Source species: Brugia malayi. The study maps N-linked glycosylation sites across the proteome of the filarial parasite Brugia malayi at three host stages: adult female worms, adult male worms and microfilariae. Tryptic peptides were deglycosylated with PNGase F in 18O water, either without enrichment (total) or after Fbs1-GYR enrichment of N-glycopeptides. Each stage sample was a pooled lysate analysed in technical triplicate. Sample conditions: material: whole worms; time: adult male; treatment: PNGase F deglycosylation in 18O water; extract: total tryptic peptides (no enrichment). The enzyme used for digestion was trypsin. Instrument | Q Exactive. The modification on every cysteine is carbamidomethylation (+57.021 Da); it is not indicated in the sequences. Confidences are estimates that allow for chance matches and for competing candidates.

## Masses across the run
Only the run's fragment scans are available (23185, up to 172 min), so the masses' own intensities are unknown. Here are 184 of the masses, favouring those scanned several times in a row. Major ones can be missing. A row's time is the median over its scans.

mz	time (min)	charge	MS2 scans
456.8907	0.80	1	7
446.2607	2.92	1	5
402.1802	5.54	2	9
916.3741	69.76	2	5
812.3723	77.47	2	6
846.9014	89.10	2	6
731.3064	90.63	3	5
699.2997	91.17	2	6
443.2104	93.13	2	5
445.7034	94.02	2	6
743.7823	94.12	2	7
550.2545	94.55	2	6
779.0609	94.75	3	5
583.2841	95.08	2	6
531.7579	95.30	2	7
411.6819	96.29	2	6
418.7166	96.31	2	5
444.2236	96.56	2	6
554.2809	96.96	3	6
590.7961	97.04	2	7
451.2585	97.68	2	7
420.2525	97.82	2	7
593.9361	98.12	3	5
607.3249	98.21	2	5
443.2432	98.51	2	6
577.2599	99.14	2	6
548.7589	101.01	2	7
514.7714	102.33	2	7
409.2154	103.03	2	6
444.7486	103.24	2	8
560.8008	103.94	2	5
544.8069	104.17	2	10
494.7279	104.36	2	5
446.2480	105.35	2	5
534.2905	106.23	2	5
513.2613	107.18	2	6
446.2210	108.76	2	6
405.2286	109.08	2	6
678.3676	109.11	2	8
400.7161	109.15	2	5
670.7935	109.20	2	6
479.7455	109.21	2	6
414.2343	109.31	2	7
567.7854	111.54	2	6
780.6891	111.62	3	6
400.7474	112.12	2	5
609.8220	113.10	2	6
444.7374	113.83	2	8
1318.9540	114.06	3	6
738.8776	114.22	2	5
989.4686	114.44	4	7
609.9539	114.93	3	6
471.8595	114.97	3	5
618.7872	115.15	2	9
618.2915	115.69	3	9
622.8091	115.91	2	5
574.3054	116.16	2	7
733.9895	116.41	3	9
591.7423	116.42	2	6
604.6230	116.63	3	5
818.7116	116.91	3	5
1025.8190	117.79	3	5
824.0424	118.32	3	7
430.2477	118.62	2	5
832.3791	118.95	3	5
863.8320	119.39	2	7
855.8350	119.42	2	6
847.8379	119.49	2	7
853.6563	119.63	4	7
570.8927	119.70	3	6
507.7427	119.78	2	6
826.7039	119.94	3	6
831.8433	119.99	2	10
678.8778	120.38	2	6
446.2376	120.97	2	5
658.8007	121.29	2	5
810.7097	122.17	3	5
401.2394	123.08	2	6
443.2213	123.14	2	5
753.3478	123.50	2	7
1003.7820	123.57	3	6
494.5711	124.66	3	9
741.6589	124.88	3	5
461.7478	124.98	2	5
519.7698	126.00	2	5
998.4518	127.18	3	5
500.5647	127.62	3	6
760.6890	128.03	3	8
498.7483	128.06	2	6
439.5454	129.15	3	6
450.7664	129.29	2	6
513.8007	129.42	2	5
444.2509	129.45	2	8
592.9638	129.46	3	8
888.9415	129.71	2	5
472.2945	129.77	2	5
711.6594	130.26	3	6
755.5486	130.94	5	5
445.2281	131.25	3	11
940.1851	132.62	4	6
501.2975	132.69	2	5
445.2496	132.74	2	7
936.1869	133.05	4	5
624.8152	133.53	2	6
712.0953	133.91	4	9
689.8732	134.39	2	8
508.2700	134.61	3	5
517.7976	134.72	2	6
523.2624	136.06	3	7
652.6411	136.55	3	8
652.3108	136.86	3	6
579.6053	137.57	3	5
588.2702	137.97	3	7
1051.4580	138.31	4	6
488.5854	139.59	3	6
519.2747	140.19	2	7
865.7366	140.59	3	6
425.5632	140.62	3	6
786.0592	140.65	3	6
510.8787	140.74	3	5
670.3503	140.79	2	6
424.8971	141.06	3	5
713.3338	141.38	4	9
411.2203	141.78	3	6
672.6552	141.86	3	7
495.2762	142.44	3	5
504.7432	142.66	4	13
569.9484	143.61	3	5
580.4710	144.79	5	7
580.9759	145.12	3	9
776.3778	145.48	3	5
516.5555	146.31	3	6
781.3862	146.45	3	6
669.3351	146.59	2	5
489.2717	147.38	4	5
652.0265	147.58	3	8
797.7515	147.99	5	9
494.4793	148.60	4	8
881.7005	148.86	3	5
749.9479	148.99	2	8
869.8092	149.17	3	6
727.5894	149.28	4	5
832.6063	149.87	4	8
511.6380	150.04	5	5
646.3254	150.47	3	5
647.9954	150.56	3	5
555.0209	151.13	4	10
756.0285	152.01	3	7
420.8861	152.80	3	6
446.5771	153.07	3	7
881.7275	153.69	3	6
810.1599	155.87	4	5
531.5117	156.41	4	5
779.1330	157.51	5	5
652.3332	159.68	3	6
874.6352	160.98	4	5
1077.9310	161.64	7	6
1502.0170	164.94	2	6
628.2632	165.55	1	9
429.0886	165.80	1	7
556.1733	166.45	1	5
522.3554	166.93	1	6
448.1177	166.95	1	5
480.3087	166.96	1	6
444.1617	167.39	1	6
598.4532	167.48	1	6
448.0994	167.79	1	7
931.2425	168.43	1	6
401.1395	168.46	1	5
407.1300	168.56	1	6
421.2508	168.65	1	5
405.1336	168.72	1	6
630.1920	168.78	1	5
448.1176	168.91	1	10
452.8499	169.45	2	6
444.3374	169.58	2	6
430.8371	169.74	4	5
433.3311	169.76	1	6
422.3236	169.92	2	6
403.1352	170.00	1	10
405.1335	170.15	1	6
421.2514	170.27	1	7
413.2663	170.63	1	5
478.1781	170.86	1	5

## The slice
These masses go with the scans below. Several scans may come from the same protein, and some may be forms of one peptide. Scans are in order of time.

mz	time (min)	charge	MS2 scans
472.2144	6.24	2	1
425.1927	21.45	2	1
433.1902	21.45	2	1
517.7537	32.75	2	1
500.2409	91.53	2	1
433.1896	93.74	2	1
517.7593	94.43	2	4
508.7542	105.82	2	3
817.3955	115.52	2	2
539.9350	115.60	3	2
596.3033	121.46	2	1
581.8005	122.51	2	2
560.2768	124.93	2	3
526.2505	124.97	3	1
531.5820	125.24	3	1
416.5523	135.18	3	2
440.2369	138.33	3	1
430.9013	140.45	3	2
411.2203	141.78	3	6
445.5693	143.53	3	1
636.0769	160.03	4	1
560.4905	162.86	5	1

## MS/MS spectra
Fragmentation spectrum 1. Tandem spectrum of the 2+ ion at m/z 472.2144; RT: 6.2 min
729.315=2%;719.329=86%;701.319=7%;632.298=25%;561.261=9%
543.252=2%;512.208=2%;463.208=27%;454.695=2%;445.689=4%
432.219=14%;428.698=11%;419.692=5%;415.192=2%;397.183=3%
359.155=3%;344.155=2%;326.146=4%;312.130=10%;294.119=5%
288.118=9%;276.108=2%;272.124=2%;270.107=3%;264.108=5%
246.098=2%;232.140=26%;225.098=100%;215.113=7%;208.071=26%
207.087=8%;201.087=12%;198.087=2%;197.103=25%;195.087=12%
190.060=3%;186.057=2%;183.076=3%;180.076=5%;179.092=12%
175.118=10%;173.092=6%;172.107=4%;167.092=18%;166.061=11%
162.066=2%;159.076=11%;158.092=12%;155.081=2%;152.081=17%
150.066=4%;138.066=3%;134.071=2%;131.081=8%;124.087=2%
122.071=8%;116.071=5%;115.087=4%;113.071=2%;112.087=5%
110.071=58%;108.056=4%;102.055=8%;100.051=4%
Top hit: SHSAEAEGR
Confidence: secure
Also possible: none in contention
From: BMA-MYO-3 (Bma-myo-3, A0A1P6BIP7)
Interpreted peaks: 175.118 -> y1 +R, 232.140 -> y2 +G, 432.219 -> y4 +AE, 561.261 -> y5 +E, 632.298 -> y6 +A, 719.329 -> y7 +S, 428.698 -> y8(2+) +H, 225.098 -> b2 +SH, 312.130 -> b3 +S, 512.208 -> b5 +AE, 158.092 -> y1-17, 215.113 -> y2-17, 344.155 -> y3-17, 415.192 -> y4-17, 543.252 -> y5-18, 701.319 -> y7-18, 419.692 -> y8-18(2+), 207.087 -> b2-18, 294.119 -> b3-18, 197.103 -> a2, 463.208 -> parent-18(2+), 131.081 -> internal-SA-28, 159.076 -> internal-SA, 173.092 -> internal-AE-28, 183.076 -> internal-AE-18, 201.087 -> internal-AE, 270.107 -> internal-SAE-18, 272.124 -> internal-AEA, 288.118 -> internal-SAE, 359.155 -> internal-SAEA, 102.055 -> immonium E, 110.071 -> immonium H, 112.087 -> immonium R-17

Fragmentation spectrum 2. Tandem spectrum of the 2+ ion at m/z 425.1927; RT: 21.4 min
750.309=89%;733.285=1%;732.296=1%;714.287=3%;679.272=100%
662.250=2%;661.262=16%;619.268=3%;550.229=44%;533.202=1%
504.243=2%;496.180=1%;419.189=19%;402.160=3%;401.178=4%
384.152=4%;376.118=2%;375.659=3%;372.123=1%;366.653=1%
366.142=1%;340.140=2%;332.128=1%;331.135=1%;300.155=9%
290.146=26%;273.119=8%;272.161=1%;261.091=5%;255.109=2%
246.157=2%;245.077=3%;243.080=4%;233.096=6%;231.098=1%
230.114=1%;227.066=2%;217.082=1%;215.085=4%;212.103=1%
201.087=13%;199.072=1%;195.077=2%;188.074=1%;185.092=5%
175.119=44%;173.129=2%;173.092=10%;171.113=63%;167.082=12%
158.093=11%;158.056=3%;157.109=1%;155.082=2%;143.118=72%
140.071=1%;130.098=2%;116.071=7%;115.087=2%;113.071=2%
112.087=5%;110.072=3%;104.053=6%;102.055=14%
Top hit: VAEMEDR
Confidence: secure
Also possible: none in contention
From: BMA-MYO-3 (Bma-myo-3, A0A1P6BIP7)
Interpreted peaks: 175.119 -> y1 +R, 290.146 -> y2 +D, 419.189 -> y3 +E, 550.229 -> y4 +M, 679.272 -> y5 +E, 340.140 -> y5(2+), 750.309 -> y6 +A, 375.659 -> y6(2+), 171.113 -> b2 +VA, 300.155 -> b3 +E, 157.109 -> y1-18, 158.093 -> y1-17, 273.119 -> y2-17, 401.178 -> y3-18, 402.160 -> y3-17, 533.202 -> y4-17, 661.262 -> y5-18, 662.250 -> y5-17, 331.135 -> y5-18(2+), 732.296 -> y6-18, 733.285 -> y6-17, 366.653 -> y6-18(2+), 143.118 -> a2, 272.161 -> a3, 173.092 -> internal-AE-28, 201.087 -> internal-AE, 217.082 -> internal-ED-28, 227.066 -> internal-ED-18, 233.096 -> internal-EM-28, 243.080 -> internal-EM-18, 245.077 -> internal-ED, 261.091 -> internal-EM, 332.128 -> internal-AEM, 376.118 -> internal-MED, 102.055 -> immonium E, 104.053 -> immonium M, 112.087 -> immonium R-17

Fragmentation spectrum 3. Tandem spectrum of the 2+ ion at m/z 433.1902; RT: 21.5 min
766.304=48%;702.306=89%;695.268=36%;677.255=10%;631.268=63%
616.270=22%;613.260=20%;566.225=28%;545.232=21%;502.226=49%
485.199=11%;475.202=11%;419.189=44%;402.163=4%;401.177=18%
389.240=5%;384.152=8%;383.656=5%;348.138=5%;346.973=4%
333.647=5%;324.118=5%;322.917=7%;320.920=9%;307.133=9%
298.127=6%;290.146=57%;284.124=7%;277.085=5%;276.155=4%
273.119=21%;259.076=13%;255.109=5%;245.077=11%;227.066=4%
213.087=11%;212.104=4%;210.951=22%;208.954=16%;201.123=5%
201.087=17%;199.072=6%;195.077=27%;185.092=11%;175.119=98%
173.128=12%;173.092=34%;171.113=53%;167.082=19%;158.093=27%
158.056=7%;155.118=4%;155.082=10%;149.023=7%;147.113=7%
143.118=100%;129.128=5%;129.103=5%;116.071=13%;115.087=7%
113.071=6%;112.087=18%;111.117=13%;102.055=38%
Relative to scan 2, the neutral mass is about 16.00 Da heavier. Shared peaks include scan 2's b2, y1, y2 and y3. Moved by the same mass, divided by the ion's charge: that scan's y4 to 566.225, y5 to 695.268, y5(2+) to 348.138, y6 to 766.304, y6(2+) to 383.656.
Top hit: VAEM(ox)EDR
Confidence: secure
Also possible: none in contention
From: BMA-MYO-3 (Bma-myo-3, A0A1P6BIP7)
Interpreted peaks: 175.119 -> y1 +R, 290.146 -> y2 +D, 419.189 -> y3 +E, 566.225 -> y4 +M(ox), 695.268 -> y5 +E, 348.138 -> y5(2+), 766.304 -> y6 +A, 383.656 -> y6(2+), 171.113 -> b2 +VA, 158.093 -> y1-17, 273.119 -> y2-17, 401.177 -> y3-18, 402.163 -> y3-17, 502.226 -> y4-64, 631.268 -> y5-64, 677.255 -> y5-18, 702.306 -> y6-64, 143.118 -> a2, 173.092 -> internal-AE-28, 201.087 -> internal-AE, 227.066 -> internal-ED-18, 245.077 -> internal-ED, 259.076 -> internal-EM(ox)-18, 277.085 -> internal-EM(ox), 102.055 -> immonium E, 112.087 -> immonium R-17

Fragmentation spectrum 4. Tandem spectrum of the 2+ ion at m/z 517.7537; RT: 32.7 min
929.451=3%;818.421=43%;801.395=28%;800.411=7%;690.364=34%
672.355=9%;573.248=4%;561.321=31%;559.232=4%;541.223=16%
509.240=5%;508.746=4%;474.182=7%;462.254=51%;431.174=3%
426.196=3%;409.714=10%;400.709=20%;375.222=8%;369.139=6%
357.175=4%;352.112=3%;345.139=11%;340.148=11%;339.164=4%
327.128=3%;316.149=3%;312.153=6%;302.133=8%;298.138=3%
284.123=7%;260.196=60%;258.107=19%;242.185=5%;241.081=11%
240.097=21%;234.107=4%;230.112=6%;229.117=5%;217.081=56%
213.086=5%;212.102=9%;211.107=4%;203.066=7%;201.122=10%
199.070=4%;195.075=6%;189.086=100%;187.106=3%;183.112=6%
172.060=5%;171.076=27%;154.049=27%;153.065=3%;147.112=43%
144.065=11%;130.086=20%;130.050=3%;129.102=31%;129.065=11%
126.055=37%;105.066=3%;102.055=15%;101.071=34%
Top hit: SEQEVSDLK
Confidence: secure
Also possible: none in contention
From: BMA-MYO-3 (Bma-myo-3, A0A1P6BIP7)
Interpreted peaks: 147.112 -> y1 +K, 260.196 -> y2 +L, 375.222 -> y3 +D, 462.254 -> y4 +S, 561.321 -> y5 +V, 690.364 -> y6 +E, 818.421 -> y7 +Q, 409.714 -> y7(2+), 217.081 -> b2 +SE, 345.139 -> b3 +Q, 474.182 -> b4 +E, 573.248 -> b5 +V, 129.102 -> y1-18, 130.086 -> y1-17, 242.185 -> y2-18, 672.355 -> y6-18, 800.411 -> y7-18, 801.395 -> y7-17, 400.709 -> y7-18(2+), 929.451 -> y8-18, 199.070 -> b2-18, 327.128 -> b3-18, 189.086 -> a2, 508.746 -> parent-18(2+), 509.240 -> parent-17(2+), 187.106 -> internal-VS, 201.122 -> internal-EV-28, 203.066 -> internal-SD, 211.107 -> internal-EV-18, 229.117 -> internal-EV, 230.112 -> internal-EQ-28, 240.097 -> internal-EQ-18, 258.107 -> internal-EQ, 284.123 -> internal-VSD-18, 298.138 -> internal-EVS-18, 302.133 -> internal-VSD, 316.149 -> internal-EVS, 339.164 -> internal-QEV-18, 357.175 -> internal-QEV, 431.174 -> internal-EVSD, 101.071 -> immonium Q, 102.055 -> immonium E

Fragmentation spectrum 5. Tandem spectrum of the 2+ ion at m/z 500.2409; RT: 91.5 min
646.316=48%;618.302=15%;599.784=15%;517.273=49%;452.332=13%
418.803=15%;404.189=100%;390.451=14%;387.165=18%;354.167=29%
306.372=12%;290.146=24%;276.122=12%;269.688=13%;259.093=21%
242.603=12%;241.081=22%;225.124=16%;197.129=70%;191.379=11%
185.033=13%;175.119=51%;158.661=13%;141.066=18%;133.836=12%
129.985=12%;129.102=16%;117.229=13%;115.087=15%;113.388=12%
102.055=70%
Top hit: (pyro)-QLEELNDR
Confidence: secure
Also possible: none in contention
From: BMA-MYO-3 (Bma-myo-3, A0A1P6BIP7)
Interpreted peaks: 175.119 -> y1 +R, 290.146 -> y2 +D, 404.189 -> y3 +N, 517.273 -> y4 +L, 646.316 -> y5 +E, 225.124 -> b2 +(pyro)-QL, 354.167 -> b3 +E, 387.165 -> y3-17, 197.129 -> a2, 241.081 -> internal-EE-18, 259.093 -> internal-EE, 102.055 -> immonium E

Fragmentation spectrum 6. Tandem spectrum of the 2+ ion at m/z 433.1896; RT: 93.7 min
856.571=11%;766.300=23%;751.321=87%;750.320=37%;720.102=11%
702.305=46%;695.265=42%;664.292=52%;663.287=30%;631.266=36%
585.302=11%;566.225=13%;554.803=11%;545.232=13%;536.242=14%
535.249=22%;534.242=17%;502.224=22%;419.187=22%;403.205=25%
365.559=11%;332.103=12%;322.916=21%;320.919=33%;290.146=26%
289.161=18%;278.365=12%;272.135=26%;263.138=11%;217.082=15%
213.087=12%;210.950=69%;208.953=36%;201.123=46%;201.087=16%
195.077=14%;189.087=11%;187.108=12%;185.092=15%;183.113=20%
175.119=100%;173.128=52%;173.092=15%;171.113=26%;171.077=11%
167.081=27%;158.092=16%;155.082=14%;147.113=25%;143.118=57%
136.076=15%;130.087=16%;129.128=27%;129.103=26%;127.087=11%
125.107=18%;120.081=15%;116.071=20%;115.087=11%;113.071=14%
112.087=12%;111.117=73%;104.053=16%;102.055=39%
The same precursor as scan 3, but 72 min later. Recurring here: that scan's b2, y1, y2, y3, y4, y5 and y6.
Top hit: VAEM(ox)EDR
Confidence: secure
Also possible: none in contention
From: BMA-MYO-3 (Bma-myo-3, A0A1P6BIP7)
Interpreted peaks: 175.119 -> y1 +R, 290.146 -> y2 +D, 419.187 -> y3 +E, 566.225 -> y4 +M(ox), 695.265 -> y5 +E, 766.300 -> y6 +A, 171.113 -> b2 +VA, 158.092 -> y1-17, 272.135 -> y2-18, 502.224 -> y4-64, 631.266 -> y5-64, 702.305 -> y6-64, 143.118 -> a2, 102.055 -> immonium E, 104.053 -> immonium M, 112.087 -> immonium R-17
Probable second peptide in the scan: LSEMNNR [z=2] - 201.123 -> b2, 289.161 -> y2, 403.205 -> y3, 534.242 -> y4, 663.287 -> y5, 750.320 -> y6

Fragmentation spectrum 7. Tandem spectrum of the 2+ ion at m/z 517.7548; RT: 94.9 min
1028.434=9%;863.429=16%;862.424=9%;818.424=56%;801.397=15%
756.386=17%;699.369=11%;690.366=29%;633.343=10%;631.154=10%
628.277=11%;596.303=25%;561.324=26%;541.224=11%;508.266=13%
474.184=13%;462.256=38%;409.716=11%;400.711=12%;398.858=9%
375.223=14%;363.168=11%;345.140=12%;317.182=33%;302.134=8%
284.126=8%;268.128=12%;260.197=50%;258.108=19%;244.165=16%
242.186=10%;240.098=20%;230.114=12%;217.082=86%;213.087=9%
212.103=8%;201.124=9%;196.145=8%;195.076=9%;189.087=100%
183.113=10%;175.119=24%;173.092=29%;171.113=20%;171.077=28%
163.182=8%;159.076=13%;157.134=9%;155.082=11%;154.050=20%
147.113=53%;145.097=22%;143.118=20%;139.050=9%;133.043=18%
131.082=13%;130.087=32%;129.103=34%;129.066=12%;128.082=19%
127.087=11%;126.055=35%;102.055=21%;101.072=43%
Same precursor as scan 4, but 62 min later. The peaks in common include scan 4's y1, y2, y3, y4, y5, y6, y7 and y7(2+).
Top hit: SEQEVSDLK
Confidence: secure
Also possible: none in contention
From: BMA-MYO-3 (Bma-myo-3, A0A1P6BIP7)
Interpreted peaks: 147.113 -> y1 +K, 260.197 -> y2 +L, 375.223 -> y3 +D, 462.256 -> y4 +S, 561.324 -> y5 +V, 690.366 -> y6 +E, 818.424 -> y7 +Q, 409.716 -> y7(2+), 217.082 -> b2 +SE, 345.140 -> b3 +Q, 474.184 -> b4 +E, 129.103 -> y1-18, 130.087 -> y1-17, 242.186 -> y2-18, 801.397 -> y7-17, 400.711 -> y7-18(2+), 189.087 -> a2, 230.114 -> internal-EQ-28, 240.098 -> internal-EQ-18, 258.108 -> internal-EQ, 284.126 -> internal-VSD-18, 302.134 -> internal-VSD, 101.072 -> immonium Q, 102.055 -> immonium E

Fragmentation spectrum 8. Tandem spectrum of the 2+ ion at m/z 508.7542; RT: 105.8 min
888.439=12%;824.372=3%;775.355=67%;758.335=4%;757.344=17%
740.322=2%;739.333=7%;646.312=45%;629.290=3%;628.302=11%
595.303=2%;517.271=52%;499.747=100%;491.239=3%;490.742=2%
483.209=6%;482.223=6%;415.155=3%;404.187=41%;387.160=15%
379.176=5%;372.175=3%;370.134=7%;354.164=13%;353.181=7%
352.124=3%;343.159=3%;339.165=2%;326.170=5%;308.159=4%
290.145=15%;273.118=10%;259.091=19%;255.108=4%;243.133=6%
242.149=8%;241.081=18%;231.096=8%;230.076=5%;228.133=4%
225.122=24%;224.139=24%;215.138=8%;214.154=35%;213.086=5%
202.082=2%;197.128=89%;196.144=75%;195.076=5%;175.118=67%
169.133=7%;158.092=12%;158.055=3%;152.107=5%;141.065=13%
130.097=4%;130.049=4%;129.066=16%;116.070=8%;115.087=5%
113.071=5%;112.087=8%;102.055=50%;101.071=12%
Against scan 5, the neutral mass is about 17.03 Da heavier. The peaks in common include that scan's y1, y2, y3, y4 and y5. Shifted by that mass: scan 5's b2 to 242.149.
Top hit: QLEELNDR
Confidence: secure
Also possible: none in contention
From: BMA-MYO-3 (Bma-myo-3, A0A1P6BIP7)
Interpreted peaks: 175.118 -> y1 +R, 290.145 -> y2 +D, 404.187 -> y3 +N, 517.271 -> y4 +L, 646.312 -> y5 +E, 775.355 -> y6 +E, 888.439 -> y7 +L, 242.149 -> b2 +QL, 158.092 -> y1-17, 273.118 -> y2-17, 387.160 -> y3-17, 628.302 -> y5-18, 629.290 -> y5-17, 757.344 -> y6-18, 758.335 -> y6-17, 379.176 -> y6-18(2+), 224.139 -> b2-18, 225.122 -> b2-17, 353.181 -> b3-18, 354.164 -> b3-17, 482.223 -> b4-18, 483.209 -> b4-17, 595.303 -> b5-18, 824.372 -> b7-18, 101.071 -> a1, 214.154 -> a2, 499.747 -> parent-18(2+), 202.082 -> internal-ND-28, 215.138 -> internal-LE-28, 228.133 -> internal-LN, 230.076 -> internal-ND, 231.096 -> internal-EE-28, 241.081 -> internal-EE-18, 243.133 -> internal-LE, 259.091 -> internal-EE, 343.159 -> internal-LND, 372.175 -> internal-LEE, 102.055 -> immonium E, 112.087 -> immonium R-17

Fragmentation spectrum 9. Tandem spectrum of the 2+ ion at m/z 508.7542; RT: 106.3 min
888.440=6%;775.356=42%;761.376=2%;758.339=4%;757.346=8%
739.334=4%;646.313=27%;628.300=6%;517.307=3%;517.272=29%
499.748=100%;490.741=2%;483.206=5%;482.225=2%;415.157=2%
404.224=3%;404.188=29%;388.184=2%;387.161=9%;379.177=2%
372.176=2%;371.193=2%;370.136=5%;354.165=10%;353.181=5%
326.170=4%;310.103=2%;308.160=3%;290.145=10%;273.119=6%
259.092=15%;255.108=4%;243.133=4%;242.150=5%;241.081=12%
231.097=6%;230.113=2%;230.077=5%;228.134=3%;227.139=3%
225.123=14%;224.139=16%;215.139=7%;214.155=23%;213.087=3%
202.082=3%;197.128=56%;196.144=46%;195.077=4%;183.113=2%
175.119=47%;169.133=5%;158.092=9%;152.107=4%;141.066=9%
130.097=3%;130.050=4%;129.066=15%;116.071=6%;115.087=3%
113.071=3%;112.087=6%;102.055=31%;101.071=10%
The same precursor as scan 8. Recurring here: that scan's b2, y1, y2, y3, y4, y5, y6 and y7.
Top hit: QLEELNDR
Confidence: secure
Also possible: none in contention
From: BMA-MYO-3 (Bma-myo-3, A0A1P6BIP7)
Interpreted peaks: 175.119 -> y1 +R, 290.145 -> y2 +D, 404.188 -> y3 +N, 517.272 -> y4 +L, 646.313 -> y5 +E, 775.356 -> y6 +E, 388.184 -> y6(2+), 888.440 -> y7 +L, 242.150 -> b2 +QL, 371.193 -> b3 +E, 158.092 -> y1-17, 273.119 -> y2-17, 387.161 -> y3-17, 628.300 -> y5-18, 757.346 -> y6-18, 379.177 -> y6-18(2+), 224.139 -> b2-18, 225.123 -> b2-17, 353.181 -> b3-18, 354.165 -> b3-17, 482.225 -> b4-18, 483.206 -> b4-17, 101.071 -> a1, 214.155 -> a2, 499.748 -> parent-18(2+), 202.082 -> internal-ND-28, 215.139 -> internal-LE-28, 228.134 -> internal-LN, 230.077 -> internal-ND, 231.097 -> internal-EE-28, 241.081 -> internal-EE-18, 243.133 -> internal-LE, 259.092 -> internal-EE, 372.176 -> internal-LEE, 102.055 -> immonium E, 112.087 -> immonium R-17

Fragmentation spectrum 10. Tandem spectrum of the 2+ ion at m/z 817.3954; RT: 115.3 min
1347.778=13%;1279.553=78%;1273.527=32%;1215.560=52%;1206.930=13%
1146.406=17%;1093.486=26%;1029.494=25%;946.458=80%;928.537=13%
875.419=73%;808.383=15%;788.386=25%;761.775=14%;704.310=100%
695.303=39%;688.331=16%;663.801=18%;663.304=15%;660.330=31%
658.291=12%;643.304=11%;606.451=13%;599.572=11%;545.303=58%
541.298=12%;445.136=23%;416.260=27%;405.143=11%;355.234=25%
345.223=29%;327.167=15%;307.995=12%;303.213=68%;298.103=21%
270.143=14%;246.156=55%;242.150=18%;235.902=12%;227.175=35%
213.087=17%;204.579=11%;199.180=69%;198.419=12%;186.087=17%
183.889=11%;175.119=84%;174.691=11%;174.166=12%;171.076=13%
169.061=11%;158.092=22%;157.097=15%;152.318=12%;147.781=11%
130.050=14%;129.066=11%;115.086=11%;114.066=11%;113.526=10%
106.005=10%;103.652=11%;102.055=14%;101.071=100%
Top hit: LLQGEM(ox)ASQDEAVAR
Confidence: secure
Also possible: none in contention
From: BMA-MYO-3 (Bma-myo-3, A0A1P6BIP7)
Interpreted peaks: 175.119 -> y1 +R, 246.156 -> y2 +A, 345.223 -> y3 +V, 416.260 -> y4 +A, 545.303 -> y5 +E, 660.330 -> y6 +D, 788.386 -> y7 +Q, 875.419 -> y8 +S, 946.458 -> y9 +A, 1093.486 -> y10 +M(ox), 1279.553 -> y12 +GE, 704.310 -> y13(2+) +Q, 227.175 -> b2 +LL, 355.234 -> b3 +Q, 541.298 -> b5 +GE, 688.331 -> b6 +M(ox), 158.092 -> y1-17, 643.304 -> y6-17, 1029.494 -> y10-64, 1215.560 -> y12-64, 695.303 -> y13-18(2+), 199.180 -> a2, 808.383 -> parent-18(2+), 186.087 -> internal-QG, 242.150 -> internal-LQ, 405.143 -> internal-GEM(ox)A, 101.071 -> immonium Q, 102.055 -> immonium E

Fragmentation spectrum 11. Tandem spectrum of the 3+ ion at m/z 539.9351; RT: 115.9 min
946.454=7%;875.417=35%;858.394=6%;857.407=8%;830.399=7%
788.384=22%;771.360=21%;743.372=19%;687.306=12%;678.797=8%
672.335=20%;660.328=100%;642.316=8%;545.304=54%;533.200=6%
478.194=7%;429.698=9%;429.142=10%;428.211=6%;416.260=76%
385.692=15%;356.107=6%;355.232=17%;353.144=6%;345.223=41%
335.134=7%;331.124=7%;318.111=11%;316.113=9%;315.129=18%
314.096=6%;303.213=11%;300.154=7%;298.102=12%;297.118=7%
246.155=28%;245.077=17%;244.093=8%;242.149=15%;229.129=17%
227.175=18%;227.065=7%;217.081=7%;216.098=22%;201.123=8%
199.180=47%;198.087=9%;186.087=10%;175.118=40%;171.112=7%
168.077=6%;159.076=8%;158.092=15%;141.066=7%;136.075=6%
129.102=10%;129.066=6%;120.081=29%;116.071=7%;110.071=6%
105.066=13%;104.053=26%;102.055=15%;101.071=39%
Compared with scan 10, this peptide measures about 15.99 Da lighter. Shared peaks include that scan's y2, y3, y4, y5, y6, y7, y8 and y9. Moved by the same mass: scan 10's b6 to 672.335.
Top hit: LLQGEMASQDEAVAR
Confidence: secure
Also possible: none in contention
From: BMA-MYO-3 (Bma-myo-3, A0A1P6BIP7)
Interpreted peaks: 175.118 -> y1 +R, 246.155 -> y2 +A, 345.223 -> y3 +V, 416.260 -> y4 +A, 545.304 -> y5 +E, 660.328 -> y6 +D, 788.384 -> y7 +Q, 875.417 -> y8 +S, 946.454 -> y9 +A, 227.175 -> b2 +LL, 355.232 -> b3 +Q, 672.335 -> b6 +GEM, 743.372 -> b7 +A, 830.399 -> b8 +S, 158.092 -> y1-17, 229.129 -> y2-17, 642.316 -> y6-18, 771.360 -> y7-17, 385.692 -> y7-18(2+), 857.407 -> y8-18, 858.394 -> y8-17, 429.698 -> y8-17(2+), 687.306 -> y13-18(2+), 199.180 -> a2, 141.066 -> internal-AS-18, 159.076 -> internal-AS, 171.112 -> internal-AV, 186.087 -> internal-QG, 198.087 -> internal-SQ-18, 216.098 -> internal-SQ, 217.081 -> internal-DE-28, 227.065 -> internal-DE-18, 242.149 -> internal-LQ, 244.093 -> internal-QD, 245.077 -> internal-DE, 297.118 -> internal-QGE-18, 298.102 -> internal-DEA-18, 300.154 -> internal-EAV, 315.129 -> internal-QGE, 316.113 -> internal-DEA, 318.111 -> internal-GEM, 331.124 -> internal-SQD, 428.211 -> internal-LQGE, 101.071 -> immonium Q, 102.055 -> immonium E, 104.053 -> immonium M

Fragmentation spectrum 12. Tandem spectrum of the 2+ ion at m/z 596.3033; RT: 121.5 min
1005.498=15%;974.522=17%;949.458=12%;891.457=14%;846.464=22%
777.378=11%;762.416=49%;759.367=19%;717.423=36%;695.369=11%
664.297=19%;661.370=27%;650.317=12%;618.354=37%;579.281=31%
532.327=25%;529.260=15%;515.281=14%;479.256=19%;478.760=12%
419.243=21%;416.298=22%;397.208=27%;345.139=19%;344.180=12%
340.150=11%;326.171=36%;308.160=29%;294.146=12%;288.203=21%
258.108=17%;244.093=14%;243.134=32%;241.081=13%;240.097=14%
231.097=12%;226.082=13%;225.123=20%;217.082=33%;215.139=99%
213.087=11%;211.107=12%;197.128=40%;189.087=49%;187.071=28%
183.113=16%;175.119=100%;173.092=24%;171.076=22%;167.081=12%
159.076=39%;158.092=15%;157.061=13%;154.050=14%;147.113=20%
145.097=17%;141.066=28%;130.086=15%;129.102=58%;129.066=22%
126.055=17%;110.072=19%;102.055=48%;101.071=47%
Top hit: SEQEVSDLKR selected as M+1
Confidence: secure
Also possible: none in contention
From: BMA-MYO-3 (Bma-myo-3, A0A1P6BIP7)
Interpreted peaks: 175.119 -> y1 +R, 416.298 -> y3 +LK, 618.354 -> y5 +SD, 717.423 -> y6 +V, 846.464 -> y7 +E, 974.522 -> y8 +Q, 217.082 -> b2 +SE, 345.139 -> b3 +Q, 158.092 -> y1-17, 478.760 -> y8-18(2+), 479.256 -> y8-17(2+), 189.087 -> a2, 101.071 -> immonium Q, 102.055 -> immonium E

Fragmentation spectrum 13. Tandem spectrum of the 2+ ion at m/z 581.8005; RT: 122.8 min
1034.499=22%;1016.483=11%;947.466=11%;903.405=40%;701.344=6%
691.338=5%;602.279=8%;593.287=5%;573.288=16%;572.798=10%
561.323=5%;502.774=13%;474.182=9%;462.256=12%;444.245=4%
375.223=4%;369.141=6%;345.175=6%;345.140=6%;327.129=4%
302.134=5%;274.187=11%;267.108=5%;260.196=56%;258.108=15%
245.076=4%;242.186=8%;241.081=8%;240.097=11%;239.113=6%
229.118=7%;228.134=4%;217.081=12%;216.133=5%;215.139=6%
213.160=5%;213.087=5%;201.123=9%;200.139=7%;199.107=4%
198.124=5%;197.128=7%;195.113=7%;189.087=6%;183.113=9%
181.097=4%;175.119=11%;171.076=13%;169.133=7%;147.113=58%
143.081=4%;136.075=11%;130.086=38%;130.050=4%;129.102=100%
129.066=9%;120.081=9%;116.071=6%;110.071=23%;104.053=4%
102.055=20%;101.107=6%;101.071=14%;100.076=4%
Against scan 7, this peptide measures about 128.09 Da heavier. The peaks in common include that scan's y1, y2, y3, y4 and y5. Shifted by that mass: that scan's b2 to 345.175 (b3 here), b4 to 602.279 (b5 here).
Top hit: KSEQEVSDLK
Confidence: secure
Also possible: none in contention
From: BMA-MYO-3 (Bma-myo-3, A0A1P6BIP7)
Interpreted peaks: 147.113 -> y1 +K, 260.196 -> y2 +L, 375.223 -> y3 +D, 462.256 -> y4 +S, 561.323 -> y5 +V, 947.466 -> y8 +EQE, 1034.499 -> y9 +S, 216.133 -> b2 +KS, 345.175 -> b3 +E, 602.279 -> b5 +QE, 701.344 -> b6 +V, 903.405 -> b8 +SD, 1016.483 -> b9 +L, 129.102 -> y1-18, 130.086 -> y1-17, 242.186 -> y2-18, 444.245 -> y4-18, 198.124 -> b2-18, 199.107 -> b2-17, 101.107 -> a1, 572.798 -> parent-18(2+), 573.288 -> parent-17(2+), 189.087 -> internal-SE-28, 201.123 -> internal-EV-28, 217.081 -> internal-SE, 229.118 -> internal-EV, 240.097 -> internal-EQ-18, 258.108 -> internal-EQ, 302.134 -> internal-VSD, 327.129 -> internal-SEQ-18, 345.140 -> internal-SEQ, 474.182 -> internal-SEQE, 101.071 -> immonium Q, 102.055 -> immonium E

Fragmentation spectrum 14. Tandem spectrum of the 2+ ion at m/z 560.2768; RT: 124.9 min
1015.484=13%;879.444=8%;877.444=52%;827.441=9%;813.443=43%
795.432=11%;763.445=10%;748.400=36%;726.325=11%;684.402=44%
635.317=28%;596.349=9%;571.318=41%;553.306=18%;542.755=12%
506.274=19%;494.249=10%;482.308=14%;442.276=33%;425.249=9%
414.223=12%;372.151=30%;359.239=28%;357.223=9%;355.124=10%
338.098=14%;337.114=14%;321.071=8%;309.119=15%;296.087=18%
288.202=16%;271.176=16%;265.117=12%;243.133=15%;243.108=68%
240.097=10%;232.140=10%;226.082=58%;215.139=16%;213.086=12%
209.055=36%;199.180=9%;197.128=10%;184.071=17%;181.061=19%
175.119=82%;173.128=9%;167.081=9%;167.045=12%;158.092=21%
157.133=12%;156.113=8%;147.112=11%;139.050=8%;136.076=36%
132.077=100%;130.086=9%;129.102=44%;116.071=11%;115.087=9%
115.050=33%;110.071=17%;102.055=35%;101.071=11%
Top hit: NQELEM(ox)ALR
Confidence: secure
Also possible: none in contention
From: BMA-MYO-3 (Bma-myo-3, A0A1P6BIP7)
Interpreted peaks: 175.119 -> y1 +R, 288.202 -> y2 +L, 359.239 -> y3 +A, 506.274 -> y4 +M(ox), 635.317 -> y5 +E, 748.400 -> y6 +L, 877.444 -> y7 +E, 243.108 -> b2 +NQ, 372.151 -> b3 +E, 158.092 -> y1-17, 271.176 -> y2-17, 442.276 -> y4-64, 571.318 -> y5-64, 684.402 -> y6-64, 813.443 -> y7-64, 494.249 -> y8-18(2+), 226.082 -> b2-17, 355.124 -> b3-17, 101.071 -> immonium Q, 102.055 -> immonium E

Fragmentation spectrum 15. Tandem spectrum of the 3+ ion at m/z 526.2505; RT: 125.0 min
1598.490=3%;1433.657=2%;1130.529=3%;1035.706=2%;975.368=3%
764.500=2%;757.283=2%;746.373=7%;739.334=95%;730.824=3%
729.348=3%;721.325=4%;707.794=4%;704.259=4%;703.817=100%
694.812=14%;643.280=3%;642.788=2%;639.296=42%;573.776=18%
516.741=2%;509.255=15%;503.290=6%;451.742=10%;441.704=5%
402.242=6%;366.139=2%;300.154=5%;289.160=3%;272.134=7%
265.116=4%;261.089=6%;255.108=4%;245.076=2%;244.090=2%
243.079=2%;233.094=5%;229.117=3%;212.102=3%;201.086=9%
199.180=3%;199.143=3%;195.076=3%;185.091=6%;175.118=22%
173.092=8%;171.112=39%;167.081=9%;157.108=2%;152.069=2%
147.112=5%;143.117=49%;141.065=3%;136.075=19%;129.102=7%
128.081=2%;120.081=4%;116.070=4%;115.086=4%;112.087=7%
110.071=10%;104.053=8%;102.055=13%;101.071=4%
Relative to scan 2, the neutral mass is about 727.36 Da heavier. Recurring here: scan 2's b2, b3 and y1. Shifted by that mass, divided by the ion's charge: scan 2's y5(2+) to 703.817 (y11(2+) here), y6(2+) to 739.334 (y12(2+) here).
Top hit: VAEMEDRNETLNR
Confidence: secure
Also possible: none in contention
From: BMA-MYO-3 (Bma-myo-3, A0A1P6BIP7)
Interpreted peaks: 175.118 -> y1 +R, 289.160 -> y2 +N, 402.242 -> y3 +L, 503.290 -> y4 +T, 746.373 -> y6 +NE, 451.742 -> y7(2+) +R, 509.255 -> y8(2+) +D, 573.776 -> y9(2+) +E, 639.296 -> y10(2+) +M, 703.817 -> y11(2+) +E, 739.334 -> y12(2+) +A, 171.112 -> b2 +VA, 300.154 -> b3 +E, 157.108 -> y1-18, 272.134 -> y2-17, 729.348 -> y6-17, 694.812 -> y11-18(2+), 730.824 -> y12-17(2+), 143.117 -> a2, 173.092 -> internal-AE-28, 201.086 -> internal-AE, 233.094 -> internal-EM-28, 243.079 -> internal-EM-18, 244.090 -> internal-NE, 245.076 -> internal-ED, 261.089 -> internal-EM, 102.055 -> immonium E, 104.053 -> immonium M, 112.087 -> immonium R-17

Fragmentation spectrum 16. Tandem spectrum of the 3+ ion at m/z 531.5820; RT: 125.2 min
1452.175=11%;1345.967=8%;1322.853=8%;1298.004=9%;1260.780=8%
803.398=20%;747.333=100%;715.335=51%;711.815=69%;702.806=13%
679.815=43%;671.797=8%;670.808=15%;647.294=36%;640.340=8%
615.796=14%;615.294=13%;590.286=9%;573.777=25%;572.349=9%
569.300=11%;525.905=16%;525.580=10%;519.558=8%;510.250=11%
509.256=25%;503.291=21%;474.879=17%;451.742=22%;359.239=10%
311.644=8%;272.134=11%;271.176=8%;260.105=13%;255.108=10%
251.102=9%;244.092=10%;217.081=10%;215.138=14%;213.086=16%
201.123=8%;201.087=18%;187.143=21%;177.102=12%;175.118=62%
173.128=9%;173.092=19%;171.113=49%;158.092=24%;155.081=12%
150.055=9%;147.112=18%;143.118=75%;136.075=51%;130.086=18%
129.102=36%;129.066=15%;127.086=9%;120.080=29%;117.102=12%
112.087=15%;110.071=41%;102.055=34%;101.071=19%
Relative to scan 15, the neutral mass is about 15.99 Da heavier. Recurring here: that scan's b2, y1, y4, y7(2+), y8(2+) and y9(2+). Moved by the same mass, divided by the ion's charge: scan 15's y10(2+) to 647.294, y11(2+) to 711.815, y12(2+) to 747.333.
Top hit: VAEM(ox)EDRNETLNR
Confidence: secure
Also possible: none in contention
From: BMA-MYO-3 (Bma-myo-3, A0A1P6BIP7)
Interpreted peaks: 175.118 -> y1 +R, 503.291 -> y4 +TLN, 451.742 -> y7(2+) +RNE, 509.256 -> y8(2+) +D, 573.777 -> y9(2+) +E, 647.294 -> y10(2+) +M(ox), 711.815 -> y11(2+) +E, 474.879 -> y11(3+), 747.333 -> y12(2+) +A, 171.113 -> b2 +VA, 158.092 -> y1-17, 272.134 -> y2-17, 615.294 -> y10-64(2+), 679.815 -> y11-64(2+), 702.806 -> y11-18(2+), 715.335 -> y12-64(2+), 143.118 -> a2, 510.250 -> parent-64(3+), 525.580 -> parent-18(3+), 525.905 -> parent-17(3+), 173.092 -> internal-AE-28, 187.143 -> internal-TL-28, 201.087 -> internal-AE, 215.138 -> internal-TL, 244.092 -> internal-NE, 102.055 -> immonium E, 112.087 -> immonium R-17, 615.796 -> y10-64(2+) iso1

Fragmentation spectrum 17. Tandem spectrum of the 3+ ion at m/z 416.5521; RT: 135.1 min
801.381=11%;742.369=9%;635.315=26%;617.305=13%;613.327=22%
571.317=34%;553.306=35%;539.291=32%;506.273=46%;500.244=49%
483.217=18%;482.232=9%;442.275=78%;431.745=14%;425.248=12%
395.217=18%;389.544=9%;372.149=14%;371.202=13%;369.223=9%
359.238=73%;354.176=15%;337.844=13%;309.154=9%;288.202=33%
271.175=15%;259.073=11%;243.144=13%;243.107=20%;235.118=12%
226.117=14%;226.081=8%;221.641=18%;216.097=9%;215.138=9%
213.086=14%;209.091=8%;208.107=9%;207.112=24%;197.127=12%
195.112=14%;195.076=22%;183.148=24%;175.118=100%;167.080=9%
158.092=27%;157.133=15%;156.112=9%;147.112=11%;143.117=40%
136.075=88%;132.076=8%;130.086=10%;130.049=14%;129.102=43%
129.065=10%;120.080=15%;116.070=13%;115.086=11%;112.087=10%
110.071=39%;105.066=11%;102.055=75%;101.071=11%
Relative to scan 14, this peptide measures about 128.10 Da heavier. Shared peaks include that scan's y1, y2, y3, y4 and y5. Moved by the same mass: that scan's b2 to 371.202 (b3 here), b3 to 500.244 (b4 here).
Top hit: KNQELEM(ox)ALR
Confidence: secure
Also possible: none in contention
From: BMA-MYO-3 (Bma-myo-3, A0A1P6BIP7)
Interpreted peaks: 175.118 -> y1 +R, 288.202 -> y2 +L, 359.238 -> y3 +A, 506.273 -> y4 +M(ox), 635.315 -> y5 +E, 243.144 -> b2 +KN, 371.202 -> b3 +Q, 500.244 -> b4 +E, 613.327 -> b5 +L, 742.369 -> b6 +E, 158.092 -> y1-17, 271.175 -> y2-17, 442.275 -> y4-64, 571.317 -> y5-64, 617.305 -> y5-18, 309.154 -> y5-18(2+), 226.117 -> b2-17, 354.176 -> b3-17, 482.232 -> b4-18, 483.217 -> b4-17, 395.217 -> parent-64(3+), 372.149 -> internal-NQE, 101.071 -> immonium Q, 102.055 -> immonium E, 112.087 -> immonium R-17

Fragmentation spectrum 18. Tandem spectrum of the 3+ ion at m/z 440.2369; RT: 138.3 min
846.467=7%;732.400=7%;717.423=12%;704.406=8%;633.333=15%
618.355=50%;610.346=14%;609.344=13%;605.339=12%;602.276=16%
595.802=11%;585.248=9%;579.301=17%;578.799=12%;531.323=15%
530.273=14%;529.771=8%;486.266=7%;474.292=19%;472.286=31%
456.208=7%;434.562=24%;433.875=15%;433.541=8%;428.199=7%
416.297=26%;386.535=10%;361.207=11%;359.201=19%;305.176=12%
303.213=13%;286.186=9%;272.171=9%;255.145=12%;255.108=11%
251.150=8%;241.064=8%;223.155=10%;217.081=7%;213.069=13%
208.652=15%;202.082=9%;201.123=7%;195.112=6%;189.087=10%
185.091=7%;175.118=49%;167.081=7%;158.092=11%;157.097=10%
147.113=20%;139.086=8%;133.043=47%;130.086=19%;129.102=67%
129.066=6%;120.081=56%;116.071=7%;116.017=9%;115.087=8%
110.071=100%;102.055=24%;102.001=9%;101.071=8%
Relative to scan 13, this peptide measures about 156.10 Da heavier. The peaks in common include that scan's b5. Moved by the same mass: scan 13's y1 to 303.213 (y2 here), y2 to 416.297 (y3 here), y3 to 531.323 (y4 here), y4 to 618.355 (y5 here), y5 to 717.423 (y6 here).
Top hit: KSEQEVSDLKR
Confidence: secure
Also possible: none in contention
From: BMA-MYO-3 (Bma-myo-3, A0A1P6BIP7)
Interpreted peaks: 175.118 -> y1 +R, 303.213 -> y2 +K, 416.297 -> y3 +L, 208.652 -> y3(2+), 531.323 -> y4 +D, 618.355 -> y5 +S, 717.423 -> y6 +V, 846.467 -> y7 +E, 595.802 -> y10(2+) +SEQ, 602.276 -> b5, 158.092 -> y1-17, 286.186 -> y2-17, 456.208 -> b4-17, 585.248 -> b5-17, 434.562 -> parent-17(3+), 101.071 -> immonium Q, 102.055 -> immonium E

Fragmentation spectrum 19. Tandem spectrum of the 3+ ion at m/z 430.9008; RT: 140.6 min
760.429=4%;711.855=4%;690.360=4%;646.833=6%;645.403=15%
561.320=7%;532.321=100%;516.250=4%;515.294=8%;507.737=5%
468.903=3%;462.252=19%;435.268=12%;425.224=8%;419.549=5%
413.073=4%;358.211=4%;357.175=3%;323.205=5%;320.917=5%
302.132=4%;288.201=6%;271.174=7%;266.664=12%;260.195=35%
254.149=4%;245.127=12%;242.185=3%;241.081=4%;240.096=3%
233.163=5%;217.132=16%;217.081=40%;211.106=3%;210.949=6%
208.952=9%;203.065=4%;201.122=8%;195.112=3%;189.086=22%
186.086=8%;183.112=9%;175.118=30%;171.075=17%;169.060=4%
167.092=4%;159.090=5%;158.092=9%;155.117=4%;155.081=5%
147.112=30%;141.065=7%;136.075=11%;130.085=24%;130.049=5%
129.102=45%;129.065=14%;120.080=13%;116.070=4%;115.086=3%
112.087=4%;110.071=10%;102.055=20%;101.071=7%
Relative to scan 13, this peptide measures about 128.09 Da heavier. Shared peaks include that scan's y1, y2, y4 and y5.
Top hit: KKSEQEVSDLK
Confidence: secure
Also possible: none in contention
From: BMA-MYO-3 (Bma-myo-3, A0A1P6BIP7)
Interpreted peaks: 147.112 -> y1 +K, 260.195 -> y2 +L, 462.252 -> y4 +SD, 561.320 -> y5 +V, 690.360 -> y6 +E, 129.102 -> b2(2+) +KK, 516.250 -> b9(2+), 130.085 -> y1-17, 242.185 -> y2-18, 357.175 -> b6-17(2+), 507.737 -> b9-17(2+), 425.224 -> parent-17(3+), 302.132 -> internal-VSD, 101.071 -> immonium Q, 102.055 -> immonium E

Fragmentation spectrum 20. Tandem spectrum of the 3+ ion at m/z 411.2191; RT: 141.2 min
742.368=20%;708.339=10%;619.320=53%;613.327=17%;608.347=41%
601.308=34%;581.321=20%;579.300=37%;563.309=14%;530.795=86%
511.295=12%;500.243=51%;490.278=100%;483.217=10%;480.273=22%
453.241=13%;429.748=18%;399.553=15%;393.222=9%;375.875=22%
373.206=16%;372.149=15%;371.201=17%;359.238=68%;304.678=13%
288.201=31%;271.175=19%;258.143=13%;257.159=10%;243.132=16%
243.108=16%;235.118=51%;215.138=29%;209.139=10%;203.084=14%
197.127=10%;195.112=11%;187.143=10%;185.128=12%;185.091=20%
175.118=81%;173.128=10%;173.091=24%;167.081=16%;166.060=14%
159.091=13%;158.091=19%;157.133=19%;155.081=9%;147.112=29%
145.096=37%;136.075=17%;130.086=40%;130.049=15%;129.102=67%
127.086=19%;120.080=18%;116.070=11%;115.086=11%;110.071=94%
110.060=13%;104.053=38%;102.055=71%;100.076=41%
Against scan 17, the neutral mass is about 16.00 Da lighter. Recurring here: scan 17's b3, b4, b5, b6, y1, y2 and y3. Shifted by that mass: that scan's y4 to 490.278, y5 to 619.320.
Top hit: KNQELEMALR
Confidence: secure
Also possible: none in contention
From: BMA-MYO-3 (Bma-myo-3, A0A1P6BIP7)
Interpreted peaks: 175.118 -> y1 +R, 288.201 -> y2 +L, 359.238 -> y3 +A, 490.278 -> y4 +M, 619.320 -> y5 +E, 371.201 -> b3 +KNQ, 500.243 -> b4 +E, 613.327 -> b5 +L, 742.368 -> b6 +E, 158.091 -> y1-17, 271.175 -> y2-17, 601.308 -> y5-18, 483.217 -> b4-17, 372.149 -> internal-NQE, 102.055 -> immonium E, 104.053 -> immonium M

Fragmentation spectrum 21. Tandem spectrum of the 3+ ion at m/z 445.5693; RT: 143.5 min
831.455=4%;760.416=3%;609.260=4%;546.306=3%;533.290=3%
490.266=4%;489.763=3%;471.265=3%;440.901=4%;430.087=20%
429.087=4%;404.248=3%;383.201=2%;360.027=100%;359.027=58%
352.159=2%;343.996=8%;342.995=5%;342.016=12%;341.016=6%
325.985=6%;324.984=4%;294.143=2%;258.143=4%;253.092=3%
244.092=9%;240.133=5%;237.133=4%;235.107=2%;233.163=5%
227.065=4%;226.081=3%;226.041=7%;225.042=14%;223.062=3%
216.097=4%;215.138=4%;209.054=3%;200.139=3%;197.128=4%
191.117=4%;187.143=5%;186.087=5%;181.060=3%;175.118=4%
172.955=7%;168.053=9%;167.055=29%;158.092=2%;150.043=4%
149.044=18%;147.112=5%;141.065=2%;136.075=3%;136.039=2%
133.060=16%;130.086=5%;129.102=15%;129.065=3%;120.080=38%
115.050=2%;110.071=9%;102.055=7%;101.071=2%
Top hit: DQLFANLEKEK
Confidence: secure
Also possible: none in contention
From: BMA-MYO-3 (Bma-myo-3, A0A1P6BIP7)
Interpreted peaks: 147.112 -> y1 +K, 404.248 -> y3 +KE, 533.290 -> y4 +E, 760.416 -> y6 +NL, 831.455 -> y7 +A, 489.763 -> y8(2+) +F, 546.306 -> y9(2+) +L, 244.092 -> b2 +DQ, 129.102 -> y1-18, 130.086 -> y1-17, 258.143 -> y2-18, 226.081 -> b2-18, 227.065 -> b2-17, 216.097 -> a2, 101.071 -> immonium Q, 102.055 -> immonium E, 120.080 -> immonium F

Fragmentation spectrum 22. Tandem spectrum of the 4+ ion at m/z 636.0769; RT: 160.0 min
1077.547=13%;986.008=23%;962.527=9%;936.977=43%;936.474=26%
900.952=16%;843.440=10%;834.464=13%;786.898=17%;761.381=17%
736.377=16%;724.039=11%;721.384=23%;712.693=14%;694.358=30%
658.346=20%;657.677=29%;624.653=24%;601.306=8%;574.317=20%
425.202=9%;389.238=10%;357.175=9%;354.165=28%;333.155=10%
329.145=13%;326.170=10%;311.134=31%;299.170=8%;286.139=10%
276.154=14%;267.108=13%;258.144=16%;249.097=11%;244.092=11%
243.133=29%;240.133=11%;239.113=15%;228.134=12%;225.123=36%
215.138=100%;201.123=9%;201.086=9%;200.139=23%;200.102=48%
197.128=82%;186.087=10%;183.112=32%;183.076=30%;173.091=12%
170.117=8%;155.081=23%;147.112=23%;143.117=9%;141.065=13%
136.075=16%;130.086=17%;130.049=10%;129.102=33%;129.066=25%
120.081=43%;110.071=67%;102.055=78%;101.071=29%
Top hit: ELEAQVADLTHEKDQLFANLEK
Confidence: secure
Also possible: none in contention
From: BMA-MYO-3 (Bma-myo-3, A0A1P6BIP7)
Interpreted peaks: 147.112 -> y1 +K, 276.154 -> y2 +E, 389.238 -> y3 +L, 574.317 -> y5 +AN, 721.384 -> y6 +F, 834.464 -> y7 +L, 962.527 -> y8 +Q, 1077.547 -> y9 +D, 736.377 -> y12(2+) +HEK, 786.898 -> y13(2+) +T, 843.440 -> y14(2+) +L, 900.952 -> y15(2+) +D, 936.474 -> y16(2+) +A, 624.653 -> y16(3+), 986.008 -> y17(2+) +V, 657.677 -> y17(3+), 724.039 -> y19(3+) +AQ, 243.133 -> b2 +EL, 129.102 -> y1-18, 130.086 -> y1-17, 258.144 -> y2-18, 225.123 -> b2-18, 354.165 -> b3-18, 425.202 -> b4-18, 102.055 -> a1, 215.138 -> a2, 173.091 -> internal-EA-28, 183.076 -> internal-EA-18, 186.087 -> internal-AN, 200.102 -> internal-AQ, 200.139 -> internal-QV-28, 201.086 -> internal-EA, 228.134 -> internal-QV, 239.113 -> internal-TH, 244.092 -> internal-DQ, 249.097 -> internal-HE-18, 267.108 -> internal-HE, 286.139 -> internal-VAD, 299.170 -> internal-AQV, 311.134 -> internal-EAQ-18, 329.145 -> internal-EAQ, 333.155 -> internal-FAN, 357.175 -> internal-DQL, 101.071 -> immonium Q, 110.071 -> immonium H, 120.081 -> immonium F, 936.977 -> y16(2+) iso1

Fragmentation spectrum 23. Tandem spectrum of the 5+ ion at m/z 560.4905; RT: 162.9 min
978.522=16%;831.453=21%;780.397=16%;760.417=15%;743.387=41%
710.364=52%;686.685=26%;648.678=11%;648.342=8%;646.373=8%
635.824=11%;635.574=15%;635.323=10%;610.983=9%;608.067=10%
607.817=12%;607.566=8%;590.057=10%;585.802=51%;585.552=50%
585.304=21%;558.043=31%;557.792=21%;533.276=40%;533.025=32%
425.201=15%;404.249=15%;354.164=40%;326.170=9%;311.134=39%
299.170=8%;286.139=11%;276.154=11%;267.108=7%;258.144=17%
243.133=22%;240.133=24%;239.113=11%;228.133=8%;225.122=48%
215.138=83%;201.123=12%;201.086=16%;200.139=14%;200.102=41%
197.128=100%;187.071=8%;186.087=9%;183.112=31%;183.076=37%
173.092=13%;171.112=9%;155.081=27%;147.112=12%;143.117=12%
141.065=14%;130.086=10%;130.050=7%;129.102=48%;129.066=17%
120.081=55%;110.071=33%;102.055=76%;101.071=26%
Against scan 22, this peptide measures about 257.14 Da heavier. The peaks in common include that scan's b2, y1 and y2. Shifted by that mass, divided by the ion's charge: scan 22's y3 to 646.373 (y5 here), y5 to 831.453 (y7 here), y6 to 978.522 (y8 here), y16(3+) to 710.364 (y18(3+) here), y17(3+) to 743.387 (y19(3+) here).
Top hit: ELEAQVADLTHEKDQLFANLEKEK
Confidence: secure
Also possible: none in contention
From: BMA-MYO-3 (Bma-myo-3, A0A1P6BIP7)
Interpreted peaks: 147.112 -> y1 +K, 276.154 -> y2 +E, 404.249 -> y3 +K, 646.373 -> y5 +LE, 760.417 -> y6 +N, 831.453 -> y7 +A, 978.522 -> y8 +F, 648.342 -> y16(3+), 686.685 -> y17(3+) +D, 710.364 -> y18(3+) +A, 743.387 -> y19(3+) +V, 243.133 -> b2 +EL, 129.102 -> y1-18, 130.086 -> y1-17, 258.144 -> y2-18, 225.122 -> b2-18, 354.164 -> b3-18, 425.201 -> b4-18, 102.055 -> a1, 215.138 -> a2, 143.117 -> internal-VA-28, 171.112 -> internal-VA, 173.092 -> internal-EA-28, 183.076 -> internal-EA-18, 186.087 -> internal-AN, 187.071 -> internal-AD, 200.102 -> internal-AQ, 200.139 -> internal-QV-28, 201.086 -> internal-EA, 228.133 -> internal-QV, 239.113 -> internal-TH, 267.108 -> internal-HE, 286.139 -> internal-VAD, 299.170 -> internal-AQV, 101.071 -> immonium Q, 110.071 -> immonium H, 120.081 -> immonium F, 648.678 -> y16(3+) iso1

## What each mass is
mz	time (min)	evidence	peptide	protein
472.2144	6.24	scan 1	SHSAEAEGR	Bma-myo-3
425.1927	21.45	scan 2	VAEMEDR	Bma-myo-3
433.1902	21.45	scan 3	VAEM(ox)EDR	Bma-myo-3
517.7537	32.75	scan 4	SEQEVSDLK	Bma-myo-3
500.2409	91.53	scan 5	(pyro)-QLEELNDR	Bma-myo-3
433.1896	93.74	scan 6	VAEM(ox)EDR	Bma-myo-3
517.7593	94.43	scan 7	SEQEVSDLK	Bma-myo-3
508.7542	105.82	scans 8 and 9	QLEELNDR	Bma-myo-3
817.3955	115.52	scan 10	LLQGEM(ox)ASQDEAVAR	Bma-myo-3
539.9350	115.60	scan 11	LLQGEMASQDEAVAR	Bma-myo-3
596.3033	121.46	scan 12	SEQEVSDLKR selected as M+1	Bma-myo-3
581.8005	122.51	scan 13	KSEQEVSDLK	Bma-myo-3
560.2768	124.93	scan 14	NQELEM(ox)ALR	Bma-myo-3
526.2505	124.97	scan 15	VAEMEDRNETLNR	Bma-myo-3
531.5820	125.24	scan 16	VAEM(ox)EDRNETLNR	Bma-myo-3
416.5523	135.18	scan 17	KNQELEM(ox)ALR	Bma-myo-3
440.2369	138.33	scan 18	KSEQEVSDLKR	Bma-myo-3
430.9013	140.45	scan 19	KKSEQEVSDLK	Bma-myo-3
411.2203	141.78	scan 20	KNQELEMALR	Bma-myo-3
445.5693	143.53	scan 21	DQLFANLEKEK	Bma-myo-3
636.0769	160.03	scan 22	ELEAQVADLTHEKDQLFANLEK	Bma-myo-3
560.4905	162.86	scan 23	ELEAQVADLTHEKDQLFANLEKEK	Bma-myo-3

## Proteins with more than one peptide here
- Scans 1, 2, 3, 4, 5, 6, 7, 8, 9, 10, 11, 12, 13, 14, 15, 16, 17, 18, 19, 20, 21, 22 and 23: 15 peptides of BMA-MYO-3 (Bma-myo-3, A0A1P6BIP7). These scans cover residues 886-918, 932-952, 955-976 and 991-1005 of its 1965 residues.